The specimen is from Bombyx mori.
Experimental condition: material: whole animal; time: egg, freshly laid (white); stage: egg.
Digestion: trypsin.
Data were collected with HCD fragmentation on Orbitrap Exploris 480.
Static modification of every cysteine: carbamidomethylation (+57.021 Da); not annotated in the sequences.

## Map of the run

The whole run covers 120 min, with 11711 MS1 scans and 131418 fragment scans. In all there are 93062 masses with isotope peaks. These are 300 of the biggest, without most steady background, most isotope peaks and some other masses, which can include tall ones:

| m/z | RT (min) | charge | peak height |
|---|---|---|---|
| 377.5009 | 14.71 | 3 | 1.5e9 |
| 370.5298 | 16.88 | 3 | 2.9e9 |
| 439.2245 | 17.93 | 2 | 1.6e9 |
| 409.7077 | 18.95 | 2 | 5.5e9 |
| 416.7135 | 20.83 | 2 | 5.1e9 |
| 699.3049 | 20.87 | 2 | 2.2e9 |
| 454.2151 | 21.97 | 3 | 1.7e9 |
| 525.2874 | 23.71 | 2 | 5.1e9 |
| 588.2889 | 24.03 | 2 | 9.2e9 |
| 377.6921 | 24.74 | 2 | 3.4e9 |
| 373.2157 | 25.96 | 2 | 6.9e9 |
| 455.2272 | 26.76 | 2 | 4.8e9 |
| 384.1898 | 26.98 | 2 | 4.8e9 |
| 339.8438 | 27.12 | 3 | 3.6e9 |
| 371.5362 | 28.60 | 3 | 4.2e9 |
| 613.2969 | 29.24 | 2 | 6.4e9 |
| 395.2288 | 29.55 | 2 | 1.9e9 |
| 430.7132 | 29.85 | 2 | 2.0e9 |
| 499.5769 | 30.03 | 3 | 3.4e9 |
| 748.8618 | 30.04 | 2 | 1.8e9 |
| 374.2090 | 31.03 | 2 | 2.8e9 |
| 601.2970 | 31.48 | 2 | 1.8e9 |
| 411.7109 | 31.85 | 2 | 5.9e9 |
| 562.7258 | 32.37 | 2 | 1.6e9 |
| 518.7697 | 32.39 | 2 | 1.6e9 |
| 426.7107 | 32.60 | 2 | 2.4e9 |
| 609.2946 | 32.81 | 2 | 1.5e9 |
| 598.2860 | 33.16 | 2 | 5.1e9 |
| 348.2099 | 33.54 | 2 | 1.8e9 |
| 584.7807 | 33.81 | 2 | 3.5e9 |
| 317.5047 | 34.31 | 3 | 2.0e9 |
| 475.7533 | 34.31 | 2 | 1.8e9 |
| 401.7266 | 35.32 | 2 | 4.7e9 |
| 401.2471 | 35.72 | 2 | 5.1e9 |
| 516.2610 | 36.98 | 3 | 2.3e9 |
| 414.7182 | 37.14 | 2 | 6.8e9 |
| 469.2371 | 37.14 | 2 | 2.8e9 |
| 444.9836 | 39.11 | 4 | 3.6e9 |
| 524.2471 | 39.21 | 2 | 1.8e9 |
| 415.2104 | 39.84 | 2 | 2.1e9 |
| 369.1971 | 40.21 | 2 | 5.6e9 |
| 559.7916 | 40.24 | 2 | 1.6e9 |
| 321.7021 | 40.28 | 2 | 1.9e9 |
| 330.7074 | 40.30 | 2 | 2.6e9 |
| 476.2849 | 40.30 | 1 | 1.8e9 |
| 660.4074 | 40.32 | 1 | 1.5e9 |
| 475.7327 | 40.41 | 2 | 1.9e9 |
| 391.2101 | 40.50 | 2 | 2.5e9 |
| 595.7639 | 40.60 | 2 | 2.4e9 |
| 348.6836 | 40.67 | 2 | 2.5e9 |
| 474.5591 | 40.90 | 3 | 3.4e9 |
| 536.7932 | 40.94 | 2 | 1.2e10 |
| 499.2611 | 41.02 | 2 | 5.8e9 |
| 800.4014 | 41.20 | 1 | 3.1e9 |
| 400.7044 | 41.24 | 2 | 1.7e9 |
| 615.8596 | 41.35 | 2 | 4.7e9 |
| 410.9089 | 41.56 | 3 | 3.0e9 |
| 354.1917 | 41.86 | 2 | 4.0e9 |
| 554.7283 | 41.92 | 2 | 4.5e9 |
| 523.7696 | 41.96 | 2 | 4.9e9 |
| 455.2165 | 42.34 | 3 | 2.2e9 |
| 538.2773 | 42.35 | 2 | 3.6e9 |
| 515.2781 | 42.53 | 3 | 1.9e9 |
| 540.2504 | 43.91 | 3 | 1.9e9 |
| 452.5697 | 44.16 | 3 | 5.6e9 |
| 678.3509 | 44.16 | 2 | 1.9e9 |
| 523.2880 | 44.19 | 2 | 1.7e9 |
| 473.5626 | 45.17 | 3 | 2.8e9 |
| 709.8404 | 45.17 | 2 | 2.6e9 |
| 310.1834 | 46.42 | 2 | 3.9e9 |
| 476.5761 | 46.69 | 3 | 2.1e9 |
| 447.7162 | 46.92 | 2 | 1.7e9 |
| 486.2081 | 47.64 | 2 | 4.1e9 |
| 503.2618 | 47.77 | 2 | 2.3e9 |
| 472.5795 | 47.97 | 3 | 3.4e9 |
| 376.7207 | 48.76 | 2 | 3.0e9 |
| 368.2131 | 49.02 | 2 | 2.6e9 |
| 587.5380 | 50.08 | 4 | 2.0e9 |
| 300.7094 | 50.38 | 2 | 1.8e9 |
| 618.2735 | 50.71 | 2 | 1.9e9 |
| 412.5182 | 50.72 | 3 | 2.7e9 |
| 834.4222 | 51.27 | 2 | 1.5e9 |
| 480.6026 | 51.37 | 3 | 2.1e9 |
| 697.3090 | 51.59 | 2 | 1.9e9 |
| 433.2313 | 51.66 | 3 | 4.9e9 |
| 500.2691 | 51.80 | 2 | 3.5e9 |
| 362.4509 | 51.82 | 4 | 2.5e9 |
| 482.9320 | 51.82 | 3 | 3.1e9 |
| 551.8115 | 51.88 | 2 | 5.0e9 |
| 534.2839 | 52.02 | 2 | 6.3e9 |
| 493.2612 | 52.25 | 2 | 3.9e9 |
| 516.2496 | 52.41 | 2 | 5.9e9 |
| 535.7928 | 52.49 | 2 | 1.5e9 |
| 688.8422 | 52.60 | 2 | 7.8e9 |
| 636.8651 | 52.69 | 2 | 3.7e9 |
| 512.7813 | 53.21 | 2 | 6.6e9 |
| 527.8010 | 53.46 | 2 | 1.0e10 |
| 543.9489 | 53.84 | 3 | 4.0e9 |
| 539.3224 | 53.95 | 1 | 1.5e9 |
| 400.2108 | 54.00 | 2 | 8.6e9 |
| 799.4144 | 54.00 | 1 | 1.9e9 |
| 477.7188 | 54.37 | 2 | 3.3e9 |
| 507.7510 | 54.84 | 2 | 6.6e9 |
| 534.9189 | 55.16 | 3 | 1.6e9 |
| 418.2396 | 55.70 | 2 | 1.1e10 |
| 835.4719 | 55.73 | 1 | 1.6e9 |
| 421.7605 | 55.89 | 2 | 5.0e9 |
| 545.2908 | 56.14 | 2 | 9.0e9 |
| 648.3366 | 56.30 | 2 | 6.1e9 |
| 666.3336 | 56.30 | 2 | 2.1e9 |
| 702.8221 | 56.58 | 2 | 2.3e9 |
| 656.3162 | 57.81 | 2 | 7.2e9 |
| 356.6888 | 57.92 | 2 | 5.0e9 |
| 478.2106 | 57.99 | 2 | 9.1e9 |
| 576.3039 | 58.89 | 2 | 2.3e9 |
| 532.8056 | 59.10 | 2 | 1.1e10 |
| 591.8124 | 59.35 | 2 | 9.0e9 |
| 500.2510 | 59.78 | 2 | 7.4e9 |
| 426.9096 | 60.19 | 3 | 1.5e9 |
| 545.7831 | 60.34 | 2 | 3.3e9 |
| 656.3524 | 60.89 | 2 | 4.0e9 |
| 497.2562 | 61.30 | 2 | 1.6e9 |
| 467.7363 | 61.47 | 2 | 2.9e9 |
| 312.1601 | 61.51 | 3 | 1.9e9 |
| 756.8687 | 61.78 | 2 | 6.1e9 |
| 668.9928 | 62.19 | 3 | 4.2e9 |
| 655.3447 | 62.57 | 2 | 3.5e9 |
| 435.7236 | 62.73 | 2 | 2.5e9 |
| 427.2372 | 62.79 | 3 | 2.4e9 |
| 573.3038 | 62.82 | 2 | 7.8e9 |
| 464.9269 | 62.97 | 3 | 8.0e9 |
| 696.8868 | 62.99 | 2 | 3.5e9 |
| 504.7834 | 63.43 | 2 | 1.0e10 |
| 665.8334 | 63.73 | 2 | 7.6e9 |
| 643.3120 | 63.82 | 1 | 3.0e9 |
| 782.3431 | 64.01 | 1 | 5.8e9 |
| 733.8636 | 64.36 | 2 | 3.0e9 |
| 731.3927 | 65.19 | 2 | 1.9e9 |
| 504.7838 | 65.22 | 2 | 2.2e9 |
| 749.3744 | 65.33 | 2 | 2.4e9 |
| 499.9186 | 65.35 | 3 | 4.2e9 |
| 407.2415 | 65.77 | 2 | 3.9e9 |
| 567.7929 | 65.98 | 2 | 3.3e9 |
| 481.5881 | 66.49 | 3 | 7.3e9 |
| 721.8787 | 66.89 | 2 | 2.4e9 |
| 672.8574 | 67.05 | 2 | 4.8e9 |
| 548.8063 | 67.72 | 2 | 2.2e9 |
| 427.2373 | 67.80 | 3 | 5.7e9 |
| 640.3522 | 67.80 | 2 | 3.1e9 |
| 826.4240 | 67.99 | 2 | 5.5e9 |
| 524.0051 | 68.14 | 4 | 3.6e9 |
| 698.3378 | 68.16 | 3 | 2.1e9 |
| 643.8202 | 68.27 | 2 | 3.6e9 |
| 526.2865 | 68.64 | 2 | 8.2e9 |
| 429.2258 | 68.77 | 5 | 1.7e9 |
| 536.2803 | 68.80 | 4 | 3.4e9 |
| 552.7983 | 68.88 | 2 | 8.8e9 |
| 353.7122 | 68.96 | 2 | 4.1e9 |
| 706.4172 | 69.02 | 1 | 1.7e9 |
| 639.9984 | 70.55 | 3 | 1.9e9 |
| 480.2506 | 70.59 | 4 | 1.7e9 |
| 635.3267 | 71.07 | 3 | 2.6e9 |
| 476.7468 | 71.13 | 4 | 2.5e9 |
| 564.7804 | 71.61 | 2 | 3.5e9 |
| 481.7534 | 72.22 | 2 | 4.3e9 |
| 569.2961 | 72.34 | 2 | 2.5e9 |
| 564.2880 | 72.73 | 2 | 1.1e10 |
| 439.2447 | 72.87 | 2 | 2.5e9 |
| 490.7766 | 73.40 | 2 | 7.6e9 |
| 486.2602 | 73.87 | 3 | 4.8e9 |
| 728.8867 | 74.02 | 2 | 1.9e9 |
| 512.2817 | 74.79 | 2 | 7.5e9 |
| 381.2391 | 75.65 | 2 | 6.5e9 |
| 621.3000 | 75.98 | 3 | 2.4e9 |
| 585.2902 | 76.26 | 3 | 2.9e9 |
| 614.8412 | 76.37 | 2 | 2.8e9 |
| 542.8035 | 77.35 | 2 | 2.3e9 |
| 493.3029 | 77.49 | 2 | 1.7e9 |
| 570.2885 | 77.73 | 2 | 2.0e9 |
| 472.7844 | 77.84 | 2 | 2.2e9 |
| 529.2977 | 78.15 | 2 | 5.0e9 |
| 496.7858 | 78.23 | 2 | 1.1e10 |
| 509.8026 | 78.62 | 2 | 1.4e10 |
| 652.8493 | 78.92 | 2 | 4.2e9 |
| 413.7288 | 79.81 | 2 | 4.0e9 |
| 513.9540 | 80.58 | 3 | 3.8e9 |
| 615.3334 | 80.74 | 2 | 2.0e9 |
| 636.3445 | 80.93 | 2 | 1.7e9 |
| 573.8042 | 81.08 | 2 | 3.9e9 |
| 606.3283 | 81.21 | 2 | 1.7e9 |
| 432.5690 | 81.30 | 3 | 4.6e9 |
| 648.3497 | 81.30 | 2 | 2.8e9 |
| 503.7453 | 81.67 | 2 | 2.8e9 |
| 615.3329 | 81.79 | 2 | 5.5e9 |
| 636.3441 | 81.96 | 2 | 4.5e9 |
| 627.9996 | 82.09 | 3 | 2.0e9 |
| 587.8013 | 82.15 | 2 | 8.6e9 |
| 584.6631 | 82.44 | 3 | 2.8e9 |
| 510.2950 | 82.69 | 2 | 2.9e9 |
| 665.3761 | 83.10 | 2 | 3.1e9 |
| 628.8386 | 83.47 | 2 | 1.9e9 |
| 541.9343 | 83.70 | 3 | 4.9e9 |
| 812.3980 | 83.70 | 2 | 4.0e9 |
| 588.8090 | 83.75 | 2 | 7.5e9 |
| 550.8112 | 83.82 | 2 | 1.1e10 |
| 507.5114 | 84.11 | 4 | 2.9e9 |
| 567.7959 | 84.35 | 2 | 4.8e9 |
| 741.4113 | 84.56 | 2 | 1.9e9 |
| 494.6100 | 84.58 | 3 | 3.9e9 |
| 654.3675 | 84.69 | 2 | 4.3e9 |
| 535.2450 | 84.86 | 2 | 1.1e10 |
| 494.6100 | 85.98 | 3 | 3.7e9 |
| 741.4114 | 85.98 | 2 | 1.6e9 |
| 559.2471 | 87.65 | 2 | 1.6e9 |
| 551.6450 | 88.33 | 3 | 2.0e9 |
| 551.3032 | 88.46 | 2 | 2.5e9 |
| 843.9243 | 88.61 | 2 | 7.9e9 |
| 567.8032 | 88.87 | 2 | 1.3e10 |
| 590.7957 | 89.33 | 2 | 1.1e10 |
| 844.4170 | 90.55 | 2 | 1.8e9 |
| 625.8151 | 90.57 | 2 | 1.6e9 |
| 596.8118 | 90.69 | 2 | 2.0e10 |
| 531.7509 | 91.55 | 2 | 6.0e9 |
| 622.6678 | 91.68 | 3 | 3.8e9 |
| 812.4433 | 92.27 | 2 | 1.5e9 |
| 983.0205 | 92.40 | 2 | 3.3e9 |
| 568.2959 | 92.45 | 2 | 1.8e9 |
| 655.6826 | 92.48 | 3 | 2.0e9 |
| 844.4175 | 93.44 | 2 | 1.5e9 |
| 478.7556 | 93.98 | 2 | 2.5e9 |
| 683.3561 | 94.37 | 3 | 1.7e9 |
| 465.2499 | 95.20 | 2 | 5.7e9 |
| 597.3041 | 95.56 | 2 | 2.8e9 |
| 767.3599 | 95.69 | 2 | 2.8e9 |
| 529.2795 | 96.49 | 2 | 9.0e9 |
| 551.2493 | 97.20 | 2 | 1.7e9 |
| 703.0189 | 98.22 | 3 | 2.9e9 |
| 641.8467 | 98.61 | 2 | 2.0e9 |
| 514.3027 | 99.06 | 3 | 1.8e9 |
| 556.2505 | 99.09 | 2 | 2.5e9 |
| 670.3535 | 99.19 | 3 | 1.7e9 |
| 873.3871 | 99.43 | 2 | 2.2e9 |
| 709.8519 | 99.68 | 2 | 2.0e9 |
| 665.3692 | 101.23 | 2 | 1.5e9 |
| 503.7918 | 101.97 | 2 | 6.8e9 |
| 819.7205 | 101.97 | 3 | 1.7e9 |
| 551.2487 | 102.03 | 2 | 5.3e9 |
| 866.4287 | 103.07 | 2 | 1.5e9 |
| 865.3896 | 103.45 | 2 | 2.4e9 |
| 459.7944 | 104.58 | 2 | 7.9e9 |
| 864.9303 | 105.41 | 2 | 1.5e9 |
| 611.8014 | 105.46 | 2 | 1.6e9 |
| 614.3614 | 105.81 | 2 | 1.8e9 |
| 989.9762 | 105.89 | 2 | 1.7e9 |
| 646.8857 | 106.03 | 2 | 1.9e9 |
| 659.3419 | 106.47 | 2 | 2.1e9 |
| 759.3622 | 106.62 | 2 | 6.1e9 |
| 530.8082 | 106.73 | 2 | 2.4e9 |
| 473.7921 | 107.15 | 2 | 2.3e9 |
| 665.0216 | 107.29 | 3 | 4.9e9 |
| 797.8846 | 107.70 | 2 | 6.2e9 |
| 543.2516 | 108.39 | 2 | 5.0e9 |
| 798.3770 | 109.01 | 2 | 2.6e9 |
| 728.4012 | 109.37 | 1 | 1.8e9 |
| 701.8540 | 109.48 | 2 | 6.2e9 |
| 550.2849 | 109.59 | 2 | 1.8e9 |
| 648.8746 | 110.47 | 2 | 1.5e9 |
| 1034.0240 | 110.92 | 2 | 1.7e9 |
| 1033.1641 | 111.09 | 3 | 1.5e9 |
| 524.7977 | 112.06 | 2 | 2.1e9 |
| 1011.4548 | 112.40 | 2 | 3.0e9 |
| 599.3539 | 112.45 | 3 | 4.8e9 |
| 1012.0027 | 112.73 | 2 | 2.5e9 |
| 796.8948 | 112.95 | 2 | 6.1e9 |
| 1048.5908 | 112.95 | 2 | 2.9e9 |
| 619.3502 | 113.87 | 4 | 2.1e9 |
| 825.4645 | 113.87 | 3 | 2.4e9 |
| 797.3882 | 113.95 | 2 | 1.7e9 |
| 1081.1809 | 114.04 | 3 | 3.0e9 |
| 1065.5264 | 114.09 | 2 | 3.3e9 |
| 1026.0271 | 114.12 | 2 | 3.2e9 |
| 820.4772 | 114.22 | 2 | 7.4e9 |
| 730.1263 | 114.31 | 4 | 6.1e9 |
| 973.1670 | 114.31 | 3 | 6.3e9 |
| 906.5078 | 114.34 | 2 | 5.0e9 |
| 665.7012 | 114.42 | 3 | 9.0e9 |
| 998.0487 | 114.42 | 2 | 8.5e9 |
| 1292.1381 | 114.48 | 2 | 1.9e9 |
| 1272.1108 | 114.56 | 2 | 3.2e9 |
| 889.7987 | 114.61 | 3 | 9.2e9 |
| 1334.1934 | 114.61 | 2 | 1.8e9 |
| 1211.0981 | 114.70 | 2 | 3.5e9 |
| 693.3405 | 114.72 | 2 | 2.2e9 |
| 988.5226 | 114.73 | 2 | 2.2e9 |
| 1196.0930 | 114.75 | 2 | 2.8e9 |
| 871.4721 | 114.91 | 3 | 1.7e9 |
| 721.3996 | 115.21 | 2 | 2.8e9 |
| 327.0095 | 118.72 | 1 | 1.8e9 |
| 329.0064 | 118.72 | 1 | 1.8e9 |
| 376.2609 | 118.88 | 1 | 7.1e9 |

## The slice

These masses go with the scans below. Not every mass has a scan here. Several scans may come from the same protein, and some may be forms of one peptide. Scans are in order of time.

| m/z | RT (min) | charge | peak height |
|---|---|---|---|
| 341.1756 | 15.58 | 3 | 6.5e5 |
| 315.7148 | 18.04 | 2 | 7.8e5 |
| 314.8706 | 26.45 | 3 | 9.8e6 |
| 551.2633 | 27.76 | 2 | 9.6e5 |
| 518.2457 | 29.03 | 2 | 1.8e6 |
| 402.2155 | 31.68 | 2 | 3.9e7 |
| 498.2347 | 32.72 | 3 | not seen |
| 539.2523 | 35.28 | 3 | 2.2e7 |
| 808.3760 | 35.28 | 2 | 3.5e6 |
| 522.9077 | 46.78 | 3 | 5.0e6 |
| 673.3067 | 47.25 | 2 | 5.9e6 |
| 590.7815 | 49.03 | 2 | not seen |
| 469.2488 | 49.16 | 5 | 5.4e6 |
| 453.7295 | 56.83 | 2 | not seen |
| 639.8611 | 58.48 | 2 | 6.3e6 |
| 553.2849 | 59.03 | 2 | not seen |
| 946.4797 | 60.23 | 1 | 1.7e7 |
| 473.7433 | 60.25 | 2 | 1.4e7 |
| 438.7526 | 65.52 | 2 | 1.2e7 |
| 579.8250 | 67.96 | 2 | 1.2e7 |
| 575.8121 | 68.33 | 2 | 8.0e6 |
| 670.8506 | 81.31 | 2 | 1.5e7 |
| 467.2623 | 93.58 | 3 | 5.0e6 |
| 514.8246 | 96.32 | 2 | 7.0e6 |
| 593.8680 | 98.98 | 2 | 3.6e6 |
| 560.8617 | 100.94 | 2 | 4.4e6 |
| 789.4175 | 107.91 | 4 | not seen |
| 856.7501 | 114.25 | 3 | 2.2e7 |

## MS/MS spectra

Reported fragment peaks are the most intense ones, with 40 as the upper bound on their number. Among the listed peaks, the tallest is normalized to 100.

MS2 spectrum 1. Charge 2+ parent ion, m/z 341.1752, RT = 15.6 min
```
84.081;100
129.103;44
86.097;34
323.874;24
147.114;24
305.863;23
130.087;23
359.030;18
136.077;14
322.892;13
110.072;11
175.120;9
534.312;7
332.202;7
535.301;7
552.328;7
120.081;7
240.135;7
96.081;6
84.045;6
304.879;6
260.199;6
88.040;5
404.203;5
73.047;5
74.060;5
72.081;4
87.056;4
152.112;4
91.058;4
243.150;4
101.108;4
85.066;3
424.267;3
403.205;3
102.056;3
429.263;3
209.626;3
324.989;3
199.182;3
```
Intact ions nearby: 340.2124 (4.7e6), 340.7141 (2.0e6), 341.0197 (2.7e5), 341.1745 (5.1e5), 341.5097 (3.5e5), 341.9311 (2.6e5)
Ions assigned: no assignments
Proposed peptide: no reliable match

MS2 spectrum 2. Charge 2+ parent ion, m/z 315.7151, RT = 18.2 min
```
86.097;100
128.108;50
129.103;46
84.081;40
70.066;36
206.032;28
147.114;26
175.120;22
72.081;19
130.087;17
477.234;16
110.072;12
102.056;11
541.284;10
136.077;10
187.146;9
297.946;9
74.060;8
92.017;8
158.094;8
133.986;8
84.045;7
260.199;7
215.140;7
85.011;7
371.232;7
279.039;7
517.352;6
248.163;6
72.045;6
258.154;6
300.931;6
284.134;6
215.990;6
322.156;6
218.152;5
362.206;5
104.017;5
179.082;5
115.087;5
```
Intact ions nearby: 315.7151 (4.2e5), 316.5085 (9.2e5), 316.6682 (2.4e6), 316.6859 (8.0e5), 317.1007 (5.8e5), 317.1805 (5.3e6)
Ions assigned: no assignments
Proposed peptide: unidentified

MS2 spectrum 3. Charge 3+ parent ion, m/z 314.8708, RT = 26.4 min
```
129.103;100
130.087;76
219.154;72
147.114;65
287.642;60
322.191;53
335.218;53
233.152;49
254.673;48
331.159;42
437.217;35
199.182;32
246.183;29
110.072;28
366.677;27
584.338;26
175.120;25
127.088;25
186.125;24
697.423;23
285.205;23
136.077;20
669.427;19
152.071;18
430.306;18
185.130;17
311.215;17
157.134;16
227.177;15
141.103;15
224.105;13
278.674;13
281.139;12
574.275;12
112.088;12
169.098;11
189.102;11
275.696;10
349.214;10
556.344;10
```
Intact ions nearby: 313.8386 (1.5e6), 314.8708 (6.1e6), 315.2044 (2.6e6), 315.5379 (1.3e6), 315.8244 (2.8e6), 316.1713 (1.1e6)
Ions assigned:
- y1 +K, 147.11
- y2 +V, 246.18
- y4 +AL, 430.31
- b2 +RK, 285.21
- b5 +PMA, 584.34
- b6 +L, 697.42
- b6 2+, 349.21
- y1-H2O, 129.10
- y1-NH3, 130.09
- a5, 556.34
- a6, 669.43
- Imm-R-NH3, 112.09
Proposed peptide: RKPMALVK
Confidence: 0.99
Next best: nothing close
Source protein: 40S ribosomal protein S15 (S15, Q66SV9)

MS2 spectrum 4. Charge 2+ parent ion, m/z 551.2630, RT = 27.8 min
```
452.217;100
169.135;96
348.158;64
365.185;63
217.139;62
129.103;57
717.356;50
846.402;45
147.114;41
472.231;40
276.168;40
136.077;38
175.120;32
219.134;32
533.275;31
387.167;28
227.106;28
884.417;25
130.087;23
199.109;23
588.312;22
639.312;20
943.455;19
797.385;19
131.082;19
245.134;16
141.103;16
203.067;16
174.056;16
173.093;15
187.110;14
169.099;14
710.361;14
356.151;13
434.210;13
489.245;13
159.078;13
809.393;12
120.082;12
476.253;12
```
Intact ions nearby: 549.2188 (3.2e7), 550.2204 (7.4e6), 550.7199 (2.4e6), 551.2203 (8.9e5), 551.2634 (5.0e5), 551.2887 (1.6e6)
Ions assigned:
- y1 +R, 175.12
- y4 +EQG, 489.25
- y5 +V, 588.31
- y6 +E, 717.36
- y7 +E, 846.40
- y8 +P, 943.46
- y8 2+, 472.23
- b2 +SA, 159.08
- a2, 131.08
Proposed peptide: SAPEEVEQGR
Confidence: 0.95
Next best: nothing close
Source protein: Cleavage stimulation factor 50 kDa subunit (A0A8R2AQI3)

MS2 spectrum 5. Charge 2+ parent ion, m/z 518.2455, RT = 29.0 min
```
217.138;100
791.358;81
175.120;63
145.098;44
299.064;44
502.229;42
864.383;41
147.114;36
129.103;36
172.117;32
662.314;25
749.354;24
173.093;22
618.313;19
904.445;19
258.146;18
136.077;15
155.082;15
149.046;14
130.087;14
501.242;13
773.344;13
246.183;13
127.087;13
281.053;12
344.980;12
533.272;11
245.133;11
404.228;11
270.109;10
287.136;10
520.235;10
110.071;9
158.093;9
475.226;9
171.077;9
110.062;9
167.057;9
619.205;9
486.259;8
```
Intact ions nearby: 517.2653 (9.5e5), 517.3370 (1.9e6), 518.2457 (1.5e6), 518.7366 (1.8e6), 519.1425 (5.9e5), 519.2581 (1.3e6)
Ions assigned:
- y1 +R, 175.12
- y3 +TQ, 404.23
- y4 +E, 533.27
- y5 +E, 662.31
- y6 +E, 791.36
- y7 +I, 904.45
- b2 +MI, 245.13
- y1-NH3, 158.09
- y6-H2O, 773.34
- a2, 217.14
Proposed peptide: MIEEETQR
Confidence: 0.99
Next best: nothing close
Source protein: Uncharacterized protein (A0A8R2AMI4)

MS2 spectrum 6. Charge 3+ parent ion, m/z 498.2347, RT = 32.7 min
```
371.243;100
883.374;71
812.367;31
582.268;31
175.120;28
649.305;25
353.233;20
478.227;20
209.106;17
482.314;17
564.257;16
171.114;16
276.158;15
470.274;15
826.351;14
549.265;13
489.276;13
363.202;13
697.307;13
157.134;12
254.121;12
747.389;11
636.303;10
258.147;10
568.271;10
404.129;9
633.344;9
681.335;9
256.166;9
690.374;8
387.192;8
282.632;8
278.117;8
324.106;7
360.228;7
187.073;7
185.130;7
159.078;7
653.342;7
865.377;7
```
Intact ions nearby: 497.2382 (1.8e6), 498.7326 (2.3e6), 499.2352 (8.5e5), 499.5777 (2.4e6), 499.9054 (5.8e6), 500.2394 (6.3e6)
Ions assigned:
- y3 +NVK, 360.23
- y4 +E, 489.28
- y5 +C, 649.31
- y6 +Y, 812.37
- b2 +HA, 209.11
- b7, 582.27
- b8 +V, 681.34
- b6-H2O 2+, 254.12
- b7-H2O, 564.26
- b7-H2O 2+, 282.63
- a8, 653.34
- internal TGV, 258.15
- internal CEN, 404.13
Proposed peptide: HATGGTGVYCENVK
Confidence: 0.90
Next best: nothing close
Source protein: Salivary cysteine-rich peptide (692973, Q2F5L7)

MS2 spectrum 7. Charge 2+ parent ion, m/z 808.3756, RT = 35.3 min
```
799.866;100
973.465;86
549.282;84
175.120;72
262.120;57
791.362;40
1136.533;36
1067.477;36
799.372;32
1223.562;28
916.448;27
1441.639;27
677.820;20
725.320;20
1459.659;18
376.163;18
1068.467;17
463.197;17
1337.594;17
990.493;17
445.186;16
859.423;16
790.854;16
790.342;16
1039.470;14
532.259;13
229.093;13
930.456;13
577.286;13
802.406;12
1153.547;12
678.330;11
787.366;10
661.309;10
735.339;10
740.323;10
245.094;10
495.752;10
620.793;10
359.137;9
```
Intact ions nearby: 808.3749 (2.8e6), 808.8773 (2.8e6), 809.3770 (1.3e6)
Ions assigned:
- y1 +R, 175.12
- y4 +PYN, 549.28
- y10, 990.49
- y10 2+, 495.75
- y11 +Y, 1153.55
- y11 2+, 577.29
- y12 2+ +S, 620.79
- y13 2+ +N, 677.82
- b2 +FN, 262.12
- b3 +N, 376.16
- b4 +S, 463.20
- b11, 1067.48
- b14 +PYN, 1441.64
- y4-NH3, 532.26
- y7-NH3, 802.41
- y8-NH3, 859.42
- y9-NH3, 916.45
- y10-NH3, 973.47
- y11-NH3, 1136.53
- y12-NH3, 1223.56
- y13-NH3, 1337.59
- b2-NH3, 245.09
- b3-NH3, 359.14
- b4-H2O, 445.19
- a11, 1039.47
- prec-H2O 2+, 799.37
- prec-NH3 2+, 799.87
- internal NN, 229.09
Proposed peptide: FNNSYGGGGGRPYNR
Confidence: 0.90
Next best: nothing close
Source protein: RRM domain-containing protein (733137, A0A8R2G9Y2)

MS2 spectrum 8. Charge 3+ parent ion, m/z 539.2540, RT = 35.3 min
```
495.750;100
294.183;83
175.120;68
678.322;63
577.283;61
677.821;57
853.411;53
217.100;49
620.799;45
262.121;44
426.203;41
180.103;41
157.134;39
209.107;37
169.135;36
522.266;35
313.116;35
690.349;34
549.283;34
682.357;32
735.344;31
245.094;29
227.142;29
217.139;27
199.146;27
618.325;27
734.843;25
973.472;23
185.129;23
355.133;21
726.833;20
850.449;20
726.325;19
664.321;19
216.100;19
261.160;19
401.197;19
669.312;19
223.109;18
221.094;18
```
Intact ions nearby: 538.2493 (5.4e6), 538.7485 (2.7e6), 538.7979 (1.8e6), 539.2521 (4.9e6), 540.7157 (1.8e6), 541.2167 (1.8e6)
Same neutral mass as scan 7, at another charge and at about the same time. Shared peaks include scan 7's b2, y1, y4, y10 2+, y11 2+, y12 2+ and y13 2+.
Ions assigned:
- y1 +R, 175.12
- y4 +PYN, 549.28
- y10 2+, 495.75
- y11 2+ +Y, 577.28
- y12 2+ +S, 620.80
- y13 2+ +N, 677.82
- y14 2+ +N, 734.84
- b2 +FN, 262.12
- y10-NH3, 973.47
- y13-NH3 2+, 669.31
- y14-NH3 2+, 726.33
- b2-NH3, 245.09
- y13 2+ isotope, 678.32
- y14-NH3 2+ isotope, 726.83
- y14 2+ isotope, 735.34
Proposed peptide: FNNSYGGGGGRPYNR
Confidence: 0.99
Next best: nothing close
Source protein: RRM domain-containing protein (733137, A0A8R2G9Y2)

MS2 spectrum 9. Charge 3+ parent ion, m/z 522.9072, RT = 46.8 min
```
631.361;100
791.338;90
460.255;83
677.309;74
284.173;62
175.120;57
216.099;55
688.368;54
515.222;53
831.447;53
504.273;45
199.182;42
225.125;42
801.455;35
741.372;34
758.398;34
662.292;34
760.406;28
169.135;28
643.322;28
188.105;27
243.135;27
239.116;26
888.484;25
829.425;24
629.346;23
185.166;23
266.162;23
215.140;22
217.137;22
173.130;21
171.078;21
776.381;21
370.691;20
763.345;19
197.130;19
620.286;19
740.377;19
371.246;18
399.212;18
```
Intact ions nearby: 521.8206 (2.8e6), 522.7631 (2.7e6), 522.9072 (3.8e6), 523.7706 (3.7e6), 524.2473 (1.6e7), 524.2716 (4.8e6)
Ions assigned:
- y1 +R, 175.12
- y4 +PTS, 460.26
- y5 +C, 620.29
- y6 +G, 677.31
- y7 +V, 776.38
- b4, 515.22
- b5 +F, 662.29
- b6 +E, 791.34
- a6, 763.35
Proposed peptide: RQDDFEVGCPTSR
Confidence: 0.99
Next best: nothing close
Source protein: Protein sleepless (A0A8R2AU50)

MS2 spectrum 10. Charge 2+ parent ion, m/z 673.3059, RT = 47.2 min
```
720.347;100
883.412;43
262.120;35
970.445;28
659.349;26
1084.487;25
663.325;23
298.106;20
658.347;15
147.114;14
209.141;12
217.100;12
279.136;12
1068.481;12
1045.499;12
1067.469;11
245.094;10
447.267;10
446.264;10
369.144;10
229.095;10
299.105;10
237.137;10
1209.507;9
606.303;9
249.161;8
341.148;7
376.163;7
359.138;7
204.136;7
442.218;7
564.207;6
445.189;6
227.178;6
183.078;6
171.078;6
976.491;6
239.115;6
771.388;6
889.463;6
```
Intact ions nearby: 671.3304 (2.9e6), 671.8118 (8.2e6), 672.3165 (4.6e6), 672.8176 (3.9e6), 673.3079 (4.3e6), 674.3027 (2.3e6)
Against scan 7, the neutral mass is about 270.14 Da lighter. The peaks in common include that scan's b2, b3 and b11. Shifted by that mass: scan 7's y4 to 279.14 (y2 here), y10 to 720.35 (y8 here), y11 to 883.41 (y9 here).
Ions assigned:
- y2 +PY, 279.14
- y6, 606.30
- y7 +G, 663.33
- y8 +G, 720.35
- y9 +Y, 883.41
- y10 +S, 970.45
- y11 +N, 1084.49
- b2 +FN, 262.12
- b3 +N, 376.16
- b11, 1067.47
- b2-NH3, 245.09
- b3-NH3, 359.14
- b4-H2O, 445.19
- internal NN, 229.10
- b11 isotope, 1068.48
Proposed peptide: FNNSYGGGGGRPY
Confidence: 0.99
Next best: nothing close
Source protein: RRM domain-containing protein (733137, A0A8R2G9Y2)

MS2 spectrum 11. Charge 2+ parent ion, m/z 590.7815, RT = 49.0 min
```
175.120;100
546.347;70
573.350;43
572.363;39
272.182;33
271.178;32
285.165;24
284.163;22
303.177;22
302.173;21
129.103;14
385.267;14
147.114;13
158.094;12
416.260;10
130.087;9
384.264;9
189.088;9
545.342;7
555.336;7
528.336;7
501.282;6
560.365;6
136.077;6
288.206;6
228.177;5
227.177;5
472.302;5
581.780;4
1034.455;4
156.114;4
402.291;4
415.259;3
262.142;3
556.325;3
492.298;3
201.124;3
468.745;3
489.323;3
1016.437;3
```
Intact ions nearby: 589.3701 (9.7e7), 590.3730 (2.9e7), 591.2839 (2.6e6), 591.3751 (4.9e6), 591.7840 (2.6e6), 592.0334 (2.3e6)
Ions assigned:
- y1 +K, 147.11
- y2 +D, 262.14
- y7 2+, 468.75
- b8, 1034.46
- y1-H2O, 129.10
- y1-NH3, 130.09
- b8-H2O, 1016.44
- prec-H2O 2+, 581.78
Proposed peptide: EDLEREFDK
Confidence: 0.90
Next best: nothing close
Source protein: RRM domain-containing protein (733137, A0A8R2G9Y2)

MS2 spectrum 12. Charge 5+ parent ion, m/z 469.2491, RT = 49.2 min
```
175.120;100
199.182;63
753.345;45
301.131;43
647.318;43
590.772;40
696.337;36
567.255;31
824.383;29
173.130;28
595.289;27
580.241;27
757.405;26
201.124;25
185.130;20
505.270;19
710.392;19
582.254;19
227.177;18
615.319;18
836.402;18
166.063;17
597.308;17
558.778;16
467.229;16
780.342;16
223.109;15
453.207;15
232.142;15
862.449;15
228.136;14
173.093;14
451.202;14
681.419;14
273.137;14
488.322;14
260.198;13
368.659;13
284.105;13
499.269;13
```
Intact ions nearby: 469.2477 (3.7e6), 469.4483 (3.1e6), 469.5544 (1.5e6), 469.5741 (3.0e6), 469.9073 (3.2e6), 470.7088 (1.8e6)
Ions assigned:
- y1 +R, 175.12
- y3 +YE, 467.23
- y4 +Q, 595.29
- y5 +T, 696.34
- y12 2+, 757.41
- y12 3+, 505.27
- y14-NH3 2+, 862.45
Proposed peptide: LYHSTQVSVRPLQHTQYER
Confidence: 0.90
Next best: nothing close
Source protein: Dolichyl-diphosphooligosaccharide--protein glycosyltransferase 48 kDa subunit (778504, A0FDQ5)

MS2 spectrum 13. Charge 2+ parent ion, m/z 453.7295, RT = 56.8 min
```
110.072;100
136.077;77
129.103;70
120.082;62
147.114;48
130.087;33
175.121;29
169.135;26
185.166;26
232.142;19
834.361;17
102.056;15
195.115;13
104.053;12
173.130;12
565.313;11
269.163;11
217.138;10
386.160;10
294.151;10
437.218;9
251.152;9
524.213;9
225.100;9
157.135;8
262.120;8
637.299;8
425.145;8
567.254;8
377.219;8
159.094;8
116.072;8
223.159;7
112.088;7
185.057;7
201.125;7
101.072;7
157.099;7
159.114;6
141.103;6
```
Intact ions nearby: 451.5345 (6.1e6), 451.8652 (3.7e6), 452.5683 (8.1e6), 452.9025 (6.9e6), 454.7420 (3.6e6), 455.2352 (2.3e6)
Ions assigned:
- y2 +HL, 269.16
- b4, 425.15
- b5 +V, 524.21
- b6 +L, 637.30
- y2-H2O, 251.15
- Imm-H, 110.07
Proposed peptide: DDGHVLHL picked at isotope +1
Confidence: 0.30
Next best: nothing close
Source protein: Partitioning defective protein 6 (A0A8R2AFN3), if the peptide is right

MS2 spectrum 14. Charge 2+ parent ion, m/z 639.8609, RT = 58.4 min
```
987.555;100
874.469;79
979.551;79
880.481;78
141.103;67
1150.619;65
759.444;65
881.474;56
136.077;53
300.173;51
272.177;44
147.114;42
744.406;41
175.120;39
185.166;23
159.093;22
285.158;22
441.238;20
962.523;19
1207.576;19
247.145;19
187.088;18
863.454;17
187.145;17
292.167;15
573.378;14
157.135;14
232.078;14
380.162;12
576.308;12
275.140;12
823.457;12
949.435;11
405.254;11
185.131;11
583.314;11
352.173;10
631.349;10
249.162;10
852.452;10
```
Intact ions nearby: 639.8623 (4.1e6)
Ions assigned:
- y1 +R, 175.12
- y5, 573.38
- y7 +GE, 759.44
- y8 +D, 874.47
- y9 +I, 987.56
- y10 +Y, 1150.62
- b2 +KY, 292.17
- b3 +I, 405.25
- b2-NH3, 275.14
- prec-NH3 2+, 631.35
- Imm-Y, 136.08
Proposed peptide: KYIDGELVVSR
Confidence: 0.99
Next best: nothing close
Source protein: Protein sleepless (A0A8R2AU50)

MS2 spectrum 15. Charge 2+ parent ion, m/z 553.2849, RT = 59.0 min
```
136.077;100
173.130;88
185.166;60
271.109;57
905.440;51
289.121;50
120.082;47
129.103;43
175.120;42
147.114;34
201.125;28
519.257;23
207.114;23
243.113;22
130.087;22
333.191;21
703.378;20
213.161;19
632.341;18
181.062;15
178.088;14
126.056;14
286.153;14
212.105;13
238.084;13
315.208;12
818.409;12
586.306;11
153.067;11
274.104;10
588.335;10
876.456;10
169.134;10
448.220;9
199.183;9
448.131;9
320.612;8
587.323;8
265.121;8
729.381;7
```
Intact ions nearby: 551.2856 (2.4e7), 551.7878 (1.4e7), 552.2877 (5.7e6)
Ions assigned:
- y1 +R, 175.12
- y3 +SA, 333.19
- y4 +D, 448.22
- y5 +A, 519.26
- y6 +L, 632.34
- y7 +A, 703.38
- y8 +D, 818.41
- y9 +S, 905.44
- b2 +SL, 201.13
- a2, 173.13
- internal SDA, 274.10
Proposed peptide: SLSDALADSAR
Confidence: 0.90
Next best: nothing close
Source protein: DZF domain-containing protein (A0A8R2HN63)

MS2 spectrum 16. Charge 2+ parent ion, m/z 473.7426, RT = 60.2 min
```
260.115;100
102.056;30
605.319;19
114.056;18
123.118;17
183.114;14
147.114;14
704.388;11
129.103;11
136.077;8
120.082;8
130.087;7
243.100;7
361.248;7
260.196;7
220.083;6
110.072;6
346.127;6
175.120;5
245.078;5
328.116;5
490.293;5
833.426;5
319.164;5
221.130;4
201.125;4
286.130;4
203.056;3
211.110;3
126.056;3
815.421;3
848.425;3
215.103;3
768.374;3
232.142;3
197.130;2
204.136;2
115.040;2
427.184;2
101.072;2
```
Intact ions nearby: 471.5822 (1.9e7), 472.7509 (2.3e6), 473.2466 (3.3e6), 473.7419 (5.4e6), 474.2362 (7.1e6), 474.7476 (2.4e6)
Ions assigned:
- y1 +K, 147.11
- y2 +L, 260.20
- y3 +T, 361.25
- y4 +E, 490.29
- y5 +D, 605.32
- y6 +V, 704.39
- y7 +E, 833.43
- b1 +[+42.0106]-A, 114.06
- b2 +E, 243.10
- y1-H2O, 129.10
- y1-NH3, 130.09
- y7-H2O, 815.42
- a2, 215.10
- internal DET-H2O, 328.12
- internal DET, 346.13
- Imm-E, 102.06
Proposed peptide: [+42.0106]-AEVDETLK
Confidence: 0.99
Next best: nothing close
Source protein: 40S ribosomal protein S15 (S15, Q66SV9)

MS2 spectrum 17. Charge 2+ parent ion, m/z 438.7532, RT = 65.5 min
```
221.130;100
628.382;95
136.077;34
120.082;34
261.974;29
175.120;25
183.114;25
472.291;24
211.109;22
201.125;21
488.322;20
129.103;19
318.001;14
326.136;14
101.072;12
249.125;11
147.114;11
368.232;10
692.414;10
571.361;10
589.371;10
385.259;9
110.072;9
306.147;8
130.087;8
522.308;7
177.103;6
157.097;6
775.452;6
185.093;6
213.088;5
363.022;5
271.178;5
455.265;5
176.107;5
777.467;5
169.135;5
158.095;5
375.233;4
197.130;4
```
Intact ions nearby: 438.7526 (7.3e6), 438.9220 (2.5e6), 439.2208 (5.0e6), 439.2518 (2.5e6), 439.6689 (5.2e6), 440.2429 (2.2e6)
Ions assigned:
- y1 +R, 175.12
- y3 +IS, 375.23
- y4 +F, 522.31
- y6 +GI, 692.41
- b2 +SP, 185.09
- y1-NH3, 158.10
- a2, 157.10
- Imm-F, 120.08
Proposed peptide: SPGIFISR
Confidence: 0.80
Next best: nothing close
Source protein: Partitioning defective protein 6 (A0A8R2AFN3), if the peptide is right

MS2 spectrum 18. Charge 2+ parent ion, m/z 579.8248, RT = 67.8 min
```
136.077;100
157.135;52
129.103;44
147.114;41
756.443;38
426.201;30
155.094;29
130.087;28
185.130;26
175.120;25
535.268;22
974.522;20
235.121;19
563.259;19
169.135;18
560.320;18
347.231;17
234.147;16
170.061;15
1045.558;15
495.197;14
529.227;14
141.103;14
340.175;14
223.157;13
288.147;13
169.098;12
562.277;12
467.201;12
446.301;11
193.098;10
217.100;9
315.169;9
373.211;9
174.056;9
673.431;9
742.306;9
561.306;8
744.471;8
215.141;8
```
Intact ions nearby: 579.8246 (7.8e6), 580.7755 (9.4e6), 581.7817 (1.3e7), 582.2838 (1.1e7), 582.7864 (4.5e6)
Ions assigned:
- y1 +K, 147.11
- y2 +S, 234.15
- y3 +L, 347.23
- y4 +V, 446.30
- y6 +NL, 673.43
- y7 +A, 744.47
- y9 +DD, 974.52
- y10 +A, 1045.56
- b2 +LA, 185.13
- y1-H2O, 129.10
- y1-NH3, 130.09
- a2, 157.14
Proposed peptide: LADDANLVLSK
Confidence: 0.99
Next best: nothing close
Source protein: Dolichyl-diphosphooligosaccharide--protein glycosyltransferase 48 kDa subunit (778504, A0FDQ5)

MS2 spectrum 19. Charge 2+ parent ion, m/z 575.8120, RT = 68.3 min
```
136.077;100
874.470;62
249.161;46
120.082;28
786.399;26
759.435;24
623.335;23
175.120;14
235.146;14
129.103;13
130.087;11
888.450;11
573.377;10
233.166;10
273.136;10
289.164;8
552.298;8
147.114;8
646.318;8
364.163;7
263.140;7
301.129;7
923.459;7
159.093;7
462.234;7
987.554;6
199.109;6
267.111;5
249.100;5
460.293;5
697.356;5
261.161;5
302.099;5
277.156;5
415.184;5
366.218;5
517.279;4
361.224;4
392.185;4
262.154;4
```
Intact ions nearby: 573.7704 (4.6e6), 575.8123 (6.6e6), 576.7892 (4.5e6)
Against scan 14, this peptide measures about 128.10 Da lighter. The peaks in common include scan 14's y1, y5, y7, y8 and y9. Shifted by that mass: scan 14's b3 to 277.16 (b2 here).
Ions assigned:
- y1 +R, 175.12
- y2 +S, 262.15
- y3 +V, 361.22
- y4 +V, 460.29
- y5 +L, 573.38
- y7 +GE, 759.44
- y8 +D, 874.47
- y9 +I, 987.55
- b2 +YI, 277.16
- b3 +D, 392.19
- a2, 249.16
- internal DGE, 302.10
- internal IDGE, 415.18
- Imm-Y, 136.08
Proposed peptide: YIDGELVVSR
Confidence: 0.99
Next best: nothing close
Source protein: Protein sleepless (A0A8R2AU50)

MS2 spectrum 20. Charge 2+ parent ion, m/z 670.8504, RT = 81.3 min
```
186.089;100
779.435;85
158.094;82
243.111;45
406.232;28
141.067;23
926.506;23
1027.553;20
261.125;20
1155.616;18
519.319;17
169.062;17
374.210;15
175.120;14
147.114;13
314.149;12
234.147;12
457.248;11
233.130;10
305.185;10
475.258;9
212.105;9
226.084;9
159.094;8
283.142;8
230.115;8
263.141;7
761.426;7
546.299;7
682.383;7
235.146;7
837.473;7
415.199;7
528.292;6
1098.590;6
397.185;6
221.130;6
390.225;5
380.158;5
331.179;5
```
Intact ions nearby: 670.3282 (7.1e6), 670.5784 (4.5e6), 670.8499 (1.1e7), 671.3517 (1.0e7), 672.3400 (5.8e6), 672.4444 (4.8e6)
Ions assigned:
- y1 +K, 147.11
- y2 +S, 234.15
- y3 +A, 305.19
- y4 +T, 406.23
- y5 +L, 519.32
- y6 +Y, 682.38
- y7 +P, 779.44
- y7 2+, 390.23
- y8 +F, 926.51
- y9 +T, 1027.55
- y10 +A, 1098.59
- y11 +G, 1155.62
- b2 +NA, 186.09
- b3 +G, 243.11
- b4 +A, 314.15
- b5 +T, 415.20
- y7-H2O, 761.43
- b2-NH3, 169.06
- b3-NH3, 226.08
- b5-H2O, 397.19
- a2, 158.09
- internal GAT-H2O, 212.11
- internal GAT, 230.12
- internal PY-CO, 233.13
- internal PY, 261.13
- internal PYL, 374.21
- internal PYLT, 475.26
- internal PYLTA, 546.30
Proposed peptide: NAGATFPYLTASK
Confidence: 0.99
Next best: nothing close
Source protein: Protein sleepless (A0A8R2AU50)

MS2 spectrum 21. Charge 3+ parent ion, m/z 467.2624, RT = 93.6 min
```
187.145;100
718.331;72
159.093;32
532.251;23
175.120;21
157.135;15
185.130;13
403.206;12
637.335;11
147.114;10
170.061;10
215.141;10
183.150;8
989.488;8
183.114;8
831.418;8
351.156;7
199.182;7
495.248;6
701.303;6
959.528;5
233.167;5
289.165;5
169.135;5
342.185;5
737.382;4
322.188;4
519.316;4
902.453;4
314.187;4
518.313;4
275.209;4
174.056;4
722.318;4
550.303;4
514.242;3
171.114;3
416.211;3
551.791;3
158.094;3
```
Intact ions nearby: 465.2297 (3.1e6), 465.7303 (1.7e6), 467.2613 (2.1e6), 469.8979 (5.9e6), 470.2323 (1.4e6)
Ions assigned:
- y1 +R, 175.12
- y4 +FLD, 550.30
- y5 +S, 637.34
- y7 +GH, 831.42
- y7 2+, 416.21
- y8 +A, 902.45
- y9 +S, 989.49
- y9 2+, 495.25
- y10 2+ +L, 551.79
- b2 +LA, 185.13
- y1-NH3, 158.09
- a2, 157.14
Proposed peptide: LALLSAGHSFLDR
Confidence: 0.99
Next best: nothing close
Source protein: Protein hook (A0A8R2QRQ5)

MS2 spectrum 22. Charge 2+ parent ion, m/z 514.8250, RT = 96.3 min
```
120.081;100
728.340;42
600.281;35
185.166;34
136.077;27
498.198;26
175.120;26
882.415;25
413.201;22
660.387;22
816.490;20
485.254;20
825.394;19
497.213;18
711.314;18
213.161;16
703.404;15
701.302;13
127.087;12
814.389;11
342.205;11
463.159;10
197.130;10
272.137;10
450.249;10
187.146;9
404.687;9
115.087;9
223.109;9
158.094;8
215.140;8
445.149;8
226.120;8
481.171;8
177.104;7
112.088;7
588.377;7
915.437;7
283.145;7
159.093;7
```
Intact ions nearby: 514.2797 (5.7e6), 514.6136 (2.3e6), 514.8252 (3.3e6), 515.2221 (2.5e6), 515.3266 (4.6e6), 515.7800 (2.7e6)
Ions assigned:
- y5, 588.38
- y6 +D, 703.40
- y7 +I, 816.49
- b2 +VL, 213.16
- a2, 185.17
Proposed peptide: VLIDLLQSK
Confidence: 0.90
Next best: nothing close
Source protein: Armadillo repeat-containing protein 6 homolog (A0A8R2DP57)

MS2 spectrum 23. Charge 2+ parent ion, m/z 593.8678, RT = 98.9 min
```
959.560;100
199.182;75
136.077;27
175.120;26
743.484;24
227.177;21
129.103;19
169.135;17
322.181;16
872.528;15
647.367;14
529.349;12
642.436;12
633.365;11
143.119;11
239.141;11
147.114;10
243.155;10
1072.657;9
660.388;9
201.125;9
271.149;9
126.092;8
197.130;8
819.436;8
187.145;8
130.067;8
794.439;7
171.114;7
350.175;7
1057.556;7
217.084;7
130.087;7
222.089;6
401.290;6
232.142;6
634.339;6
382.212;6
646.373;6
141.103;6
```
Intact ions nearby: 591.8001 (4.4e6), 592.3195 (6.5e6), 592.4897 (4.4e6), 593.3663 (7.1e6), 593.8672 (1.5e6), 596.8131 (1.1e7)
Ions assigned:
- y1 +R, 175.12
- y3 +LI, 401.29
- y4 +Q, 529.35
- y5 +L, 642.44
- y6 +T, 743.48
- y7 +E, 872.53
- y8 +S, 959.56
- b2 +LL, 227.18
- a2, 199.18
- internal LS, 201.13
- internal SE, 217.08
Proposed peptide: LLSETLQLIR picked at isotope +1
Confidence: 0.99
Next best: nothing close
Source protein: Armadillo repeat-containing protein 6 homolog (A0A8R2DP57)

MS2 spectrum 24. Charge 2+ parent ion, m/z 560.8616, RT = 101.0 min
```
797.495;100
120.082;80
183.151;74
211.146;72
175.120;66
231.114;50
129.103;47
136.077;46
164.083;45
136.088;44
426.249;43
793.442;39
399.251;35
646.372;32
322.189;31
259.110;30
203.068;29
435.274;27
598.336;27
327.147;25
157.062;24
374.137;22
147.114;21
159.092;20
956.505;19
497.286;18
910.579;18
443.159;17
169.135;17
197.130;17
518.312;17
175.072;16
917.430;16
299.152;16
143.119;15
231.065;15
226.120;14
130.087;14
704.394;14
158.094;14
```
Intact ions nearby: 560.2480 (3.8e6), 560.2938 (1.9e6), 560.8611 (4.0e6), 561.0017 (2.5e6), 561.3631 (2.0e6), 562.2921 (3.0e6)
Ions assigned:
- y1 +K, 147.11
- y7, 797.50
- y7 2+, 399.25
- y8 +L, 910.58
- b2 +LP, 211.15
- y1-H2O, 129.10
- y1-NH3, 130.09
- a2, 183.15
Proposed peptide: LPLPQLAQLK
Confidence: 0.90
Next best: nothing close
Source protein: Prefoldin subunit 5 (A0A8R2G9Y0)

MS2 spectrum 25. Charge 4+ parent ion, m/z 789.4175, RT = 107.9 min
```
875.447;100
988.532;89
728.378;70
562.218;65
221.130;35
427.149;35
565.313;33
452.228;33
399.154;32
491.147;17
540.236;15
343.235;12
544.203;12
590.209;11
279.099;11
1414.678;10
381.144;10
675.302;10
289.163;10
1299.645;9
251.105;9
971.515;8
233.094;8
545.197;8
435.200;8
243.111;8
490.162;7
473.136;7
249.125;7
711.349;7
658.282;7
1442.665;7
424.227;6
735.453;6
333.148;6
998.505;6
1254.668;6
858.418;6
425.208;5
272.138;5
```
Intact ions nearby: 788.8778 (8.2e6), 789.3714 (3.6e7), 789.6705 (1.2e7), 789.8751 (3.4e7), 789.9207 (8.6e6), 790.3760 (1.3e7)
Ions assigned:
- y3 +PVK, 343.24
- y6 +TYK, 735.45
- y11, 1254.67
- b2 +TF, 249.13
- b11-H2O, 1299.65
- a2, 221.13
Proposed peptide: TFNQVEIKPEMIGHYLGEFSVTYKPVK
Confidence: 0.60
Next best: nothing close
Source protein: 40S ribosomal protein S15 (S15, Q66SV9), if the peptide is right

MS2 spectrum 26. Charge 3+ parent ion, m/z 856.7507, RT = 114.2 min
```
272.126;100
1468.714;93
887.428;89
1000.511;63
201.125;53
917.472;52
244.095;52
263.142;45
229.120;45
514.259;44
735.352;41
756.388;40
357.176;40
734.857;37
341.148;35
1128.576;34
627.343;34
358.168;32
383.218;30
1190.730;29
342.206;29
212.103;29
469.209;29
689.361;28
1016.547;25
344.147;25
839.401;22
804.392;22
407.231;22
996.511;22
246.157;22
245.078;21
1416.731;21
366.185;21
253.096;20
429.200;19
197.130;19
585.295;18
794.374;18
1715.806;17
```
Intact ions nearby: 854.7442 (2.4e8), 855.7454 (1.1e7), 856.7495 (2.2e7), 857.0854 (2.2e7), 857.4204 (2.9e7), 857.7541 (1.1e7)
Ions assigned:
- y2 +AR, 246.16
- y3 +H, 383.22
- y4 +M, 514.26
- y5 +L, 627.34
- y6 +E, 756.39
- y7 +M, 887.43
- y8 +L, 1000.51
- y9 +Q, 1128.58
- y12 +PNE, 1468.71
- y12 2+, 734.86
- b3 +GVD, 272.13
- internal DL-CO, 201.13
- internal PN, 212.10
- internal DL, 229.12
- internal DQ, 244.10
- internal PNE, 341.15
- internal LLD, 342.21
- internal DLD, 344.15
- internal LDQ, 357.18
- internal PNEQ, 469.21
- y12 2+ isotope, 735.35
Proposed peptide: GVDLDQLLDMPNEQLMELMHAR
Confidence: 0.90
Next best: nothing close
Source protein: 40S ribosomal protein S15 (S15, Q66SV9)

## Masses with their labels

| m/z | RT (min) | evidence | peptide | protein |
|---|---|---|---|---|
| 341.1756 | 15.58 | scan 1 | unassigned | - |
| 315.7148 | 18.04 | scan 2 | unassigned | - |
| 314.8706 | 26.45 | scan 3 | RKPMALVK | S15 |
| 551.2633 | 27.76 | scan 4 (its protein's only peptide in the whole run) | SAPEEVEQGR | Cleavage stimulation factor 50 kDa subunit (A0A8R2AQI3) (rests on one peptide) |
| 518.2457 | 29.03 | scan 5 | MIEEETQR | Uncharacterized protein (A0A8R2AMI4) |
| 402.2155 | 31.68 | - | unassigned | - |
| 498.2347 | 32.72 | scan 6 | HATGGTGVYCENVK | Salivary cysteine-rich peptide (Q2F5L7) |
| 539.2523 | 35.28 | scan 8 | FNNSYGGGGGRPYNR | RRM domain-containing protein (A0A8R2G9Y2) |
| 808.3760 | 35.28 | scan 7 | FNNSYGGGGGRPYNR | RRM domain-containing protein (A0A8R2G9Y2) |
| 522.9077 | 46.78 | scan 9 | RQDDFEVGCPTSR | Protein sleepless (A0A8R2AU50) |
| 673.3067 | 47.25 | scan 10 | FNNSYGGGGGRPY | RRM domain-containing protein (A0A8R2G9Y2) |
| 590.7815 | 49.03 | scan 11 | EDLEREFDK | RRM domain-containing protein (A0A8R2G9Y2) |
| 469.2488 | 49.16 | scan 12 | LYHSTQVSVRPLQHTQYER | Dolichyl-diphosphooligosaccharide--protein glycosyltransferase 48 kDa subunit (A0FDQ5) |
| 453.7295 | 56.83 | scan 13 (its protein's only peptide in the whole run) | DDGHVLHL picked at isotope +1 (only a guess) | Partitioning defective protein 6 (A0A8R2AFN3), if the peptide is right (rests on one peptide) |
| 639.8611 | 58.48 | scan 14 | KYIDGELVVSR | Protein sleepless (A0A8R2AU50) |
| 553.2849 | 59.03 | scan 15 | SLSDALADSAR | DZF domain-containing protein (A0A8R2HN63) |
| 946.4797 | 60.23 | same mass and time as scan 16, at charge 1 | [+42.0106]-AEVDETLK | S15 |
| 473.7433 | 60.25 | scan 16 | [+42.0106]-AEVDETLK | S15 |
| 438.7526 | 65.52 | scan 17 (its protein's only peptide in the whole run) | SPGIFISR (uncertain) | Partitioning defective protein 6 (A0A8R2AFN3), if the peptide is right (rests on one peptide) |
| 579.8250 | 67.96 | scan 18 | LADDANLVLSK | Dolichyl-diphosphooligosaccharide--protein glycosyltransferase 48 kDa subunit (A0FDQ5) |
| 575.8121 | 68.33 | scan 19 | YIDGELVVSR | Protein sleepless (A0A8R2AU50) |
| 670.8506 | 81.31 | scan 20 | NAGATFPYLTASK | Protein sleepless (A0A8R2AU50) |
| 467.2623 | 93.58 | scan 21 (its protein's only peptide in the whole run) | LALLSAGHSFLDR | Protein hook (A0A8R2QRQ5) (rests on one peptide) |
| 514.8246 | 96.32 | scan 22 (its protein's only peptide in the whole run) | VLIDLLQSK | Armadillo repeat-containing protein 6 homolog (A0A8R2DP57) (rests on one peptide) |
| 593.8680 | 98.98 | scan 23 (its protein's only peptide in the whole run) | LLSETLQLIR picked at isotope +1 | Armadillo repeat-containing protein 6 homolog (A0A8R2DP57) (rests on one peptide) |
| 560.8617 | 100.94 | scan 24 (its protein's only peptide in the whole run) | LPLPQLAQLK | Prefoldin subunit 5 (A0A8R2G9Y0) (rests on one peptide) |
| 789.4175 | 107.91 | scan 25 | TFNQVEIKPEMIGHYLGEFSVTYKPVK (uncertain) | S15, if the peptide is right |
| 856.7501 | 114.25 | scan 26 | GVDLDQLLDMPNEQLMELMHAR | S15 |

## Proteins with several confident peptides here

- Scans 3, 16 and 26: 3 peptides of 40S ribosomal protein S15 (S15, Q66SV9). These scans cover residues 2-9, 21-42 and 53-60 of its 147 residues. Scan 25 may belong here too.
- Scans 7, 8, 10 and 11: 3 peptides of RRM domain-containing protein (733137, A0A8R2G9Y2). These scans cover residues 20-28 and 110-124 of its 153 residues.
- Scans 9, 14, 19 and 20: 4 peptides of Protein sleepless (A0A8R2AU50). These scans cover residues 60-72, 80-90 and 96-108 of its 149 residues.
- Scans 12 and 18: 2 peptides of Dolichyl-diphosphooligosaccharide--protein glycosyltransferase 48 kDa subunit (778504, A0FDQ5). These scans cover residues 54-64 and 379-397 of its 436 residues.
- Scans 22 and 23: 2 peptides of Armadillo repeat-containing protein 6 homolog (A0A8R2DP57). These scans cover residues 109-117 and 214-223 of its 466 residues.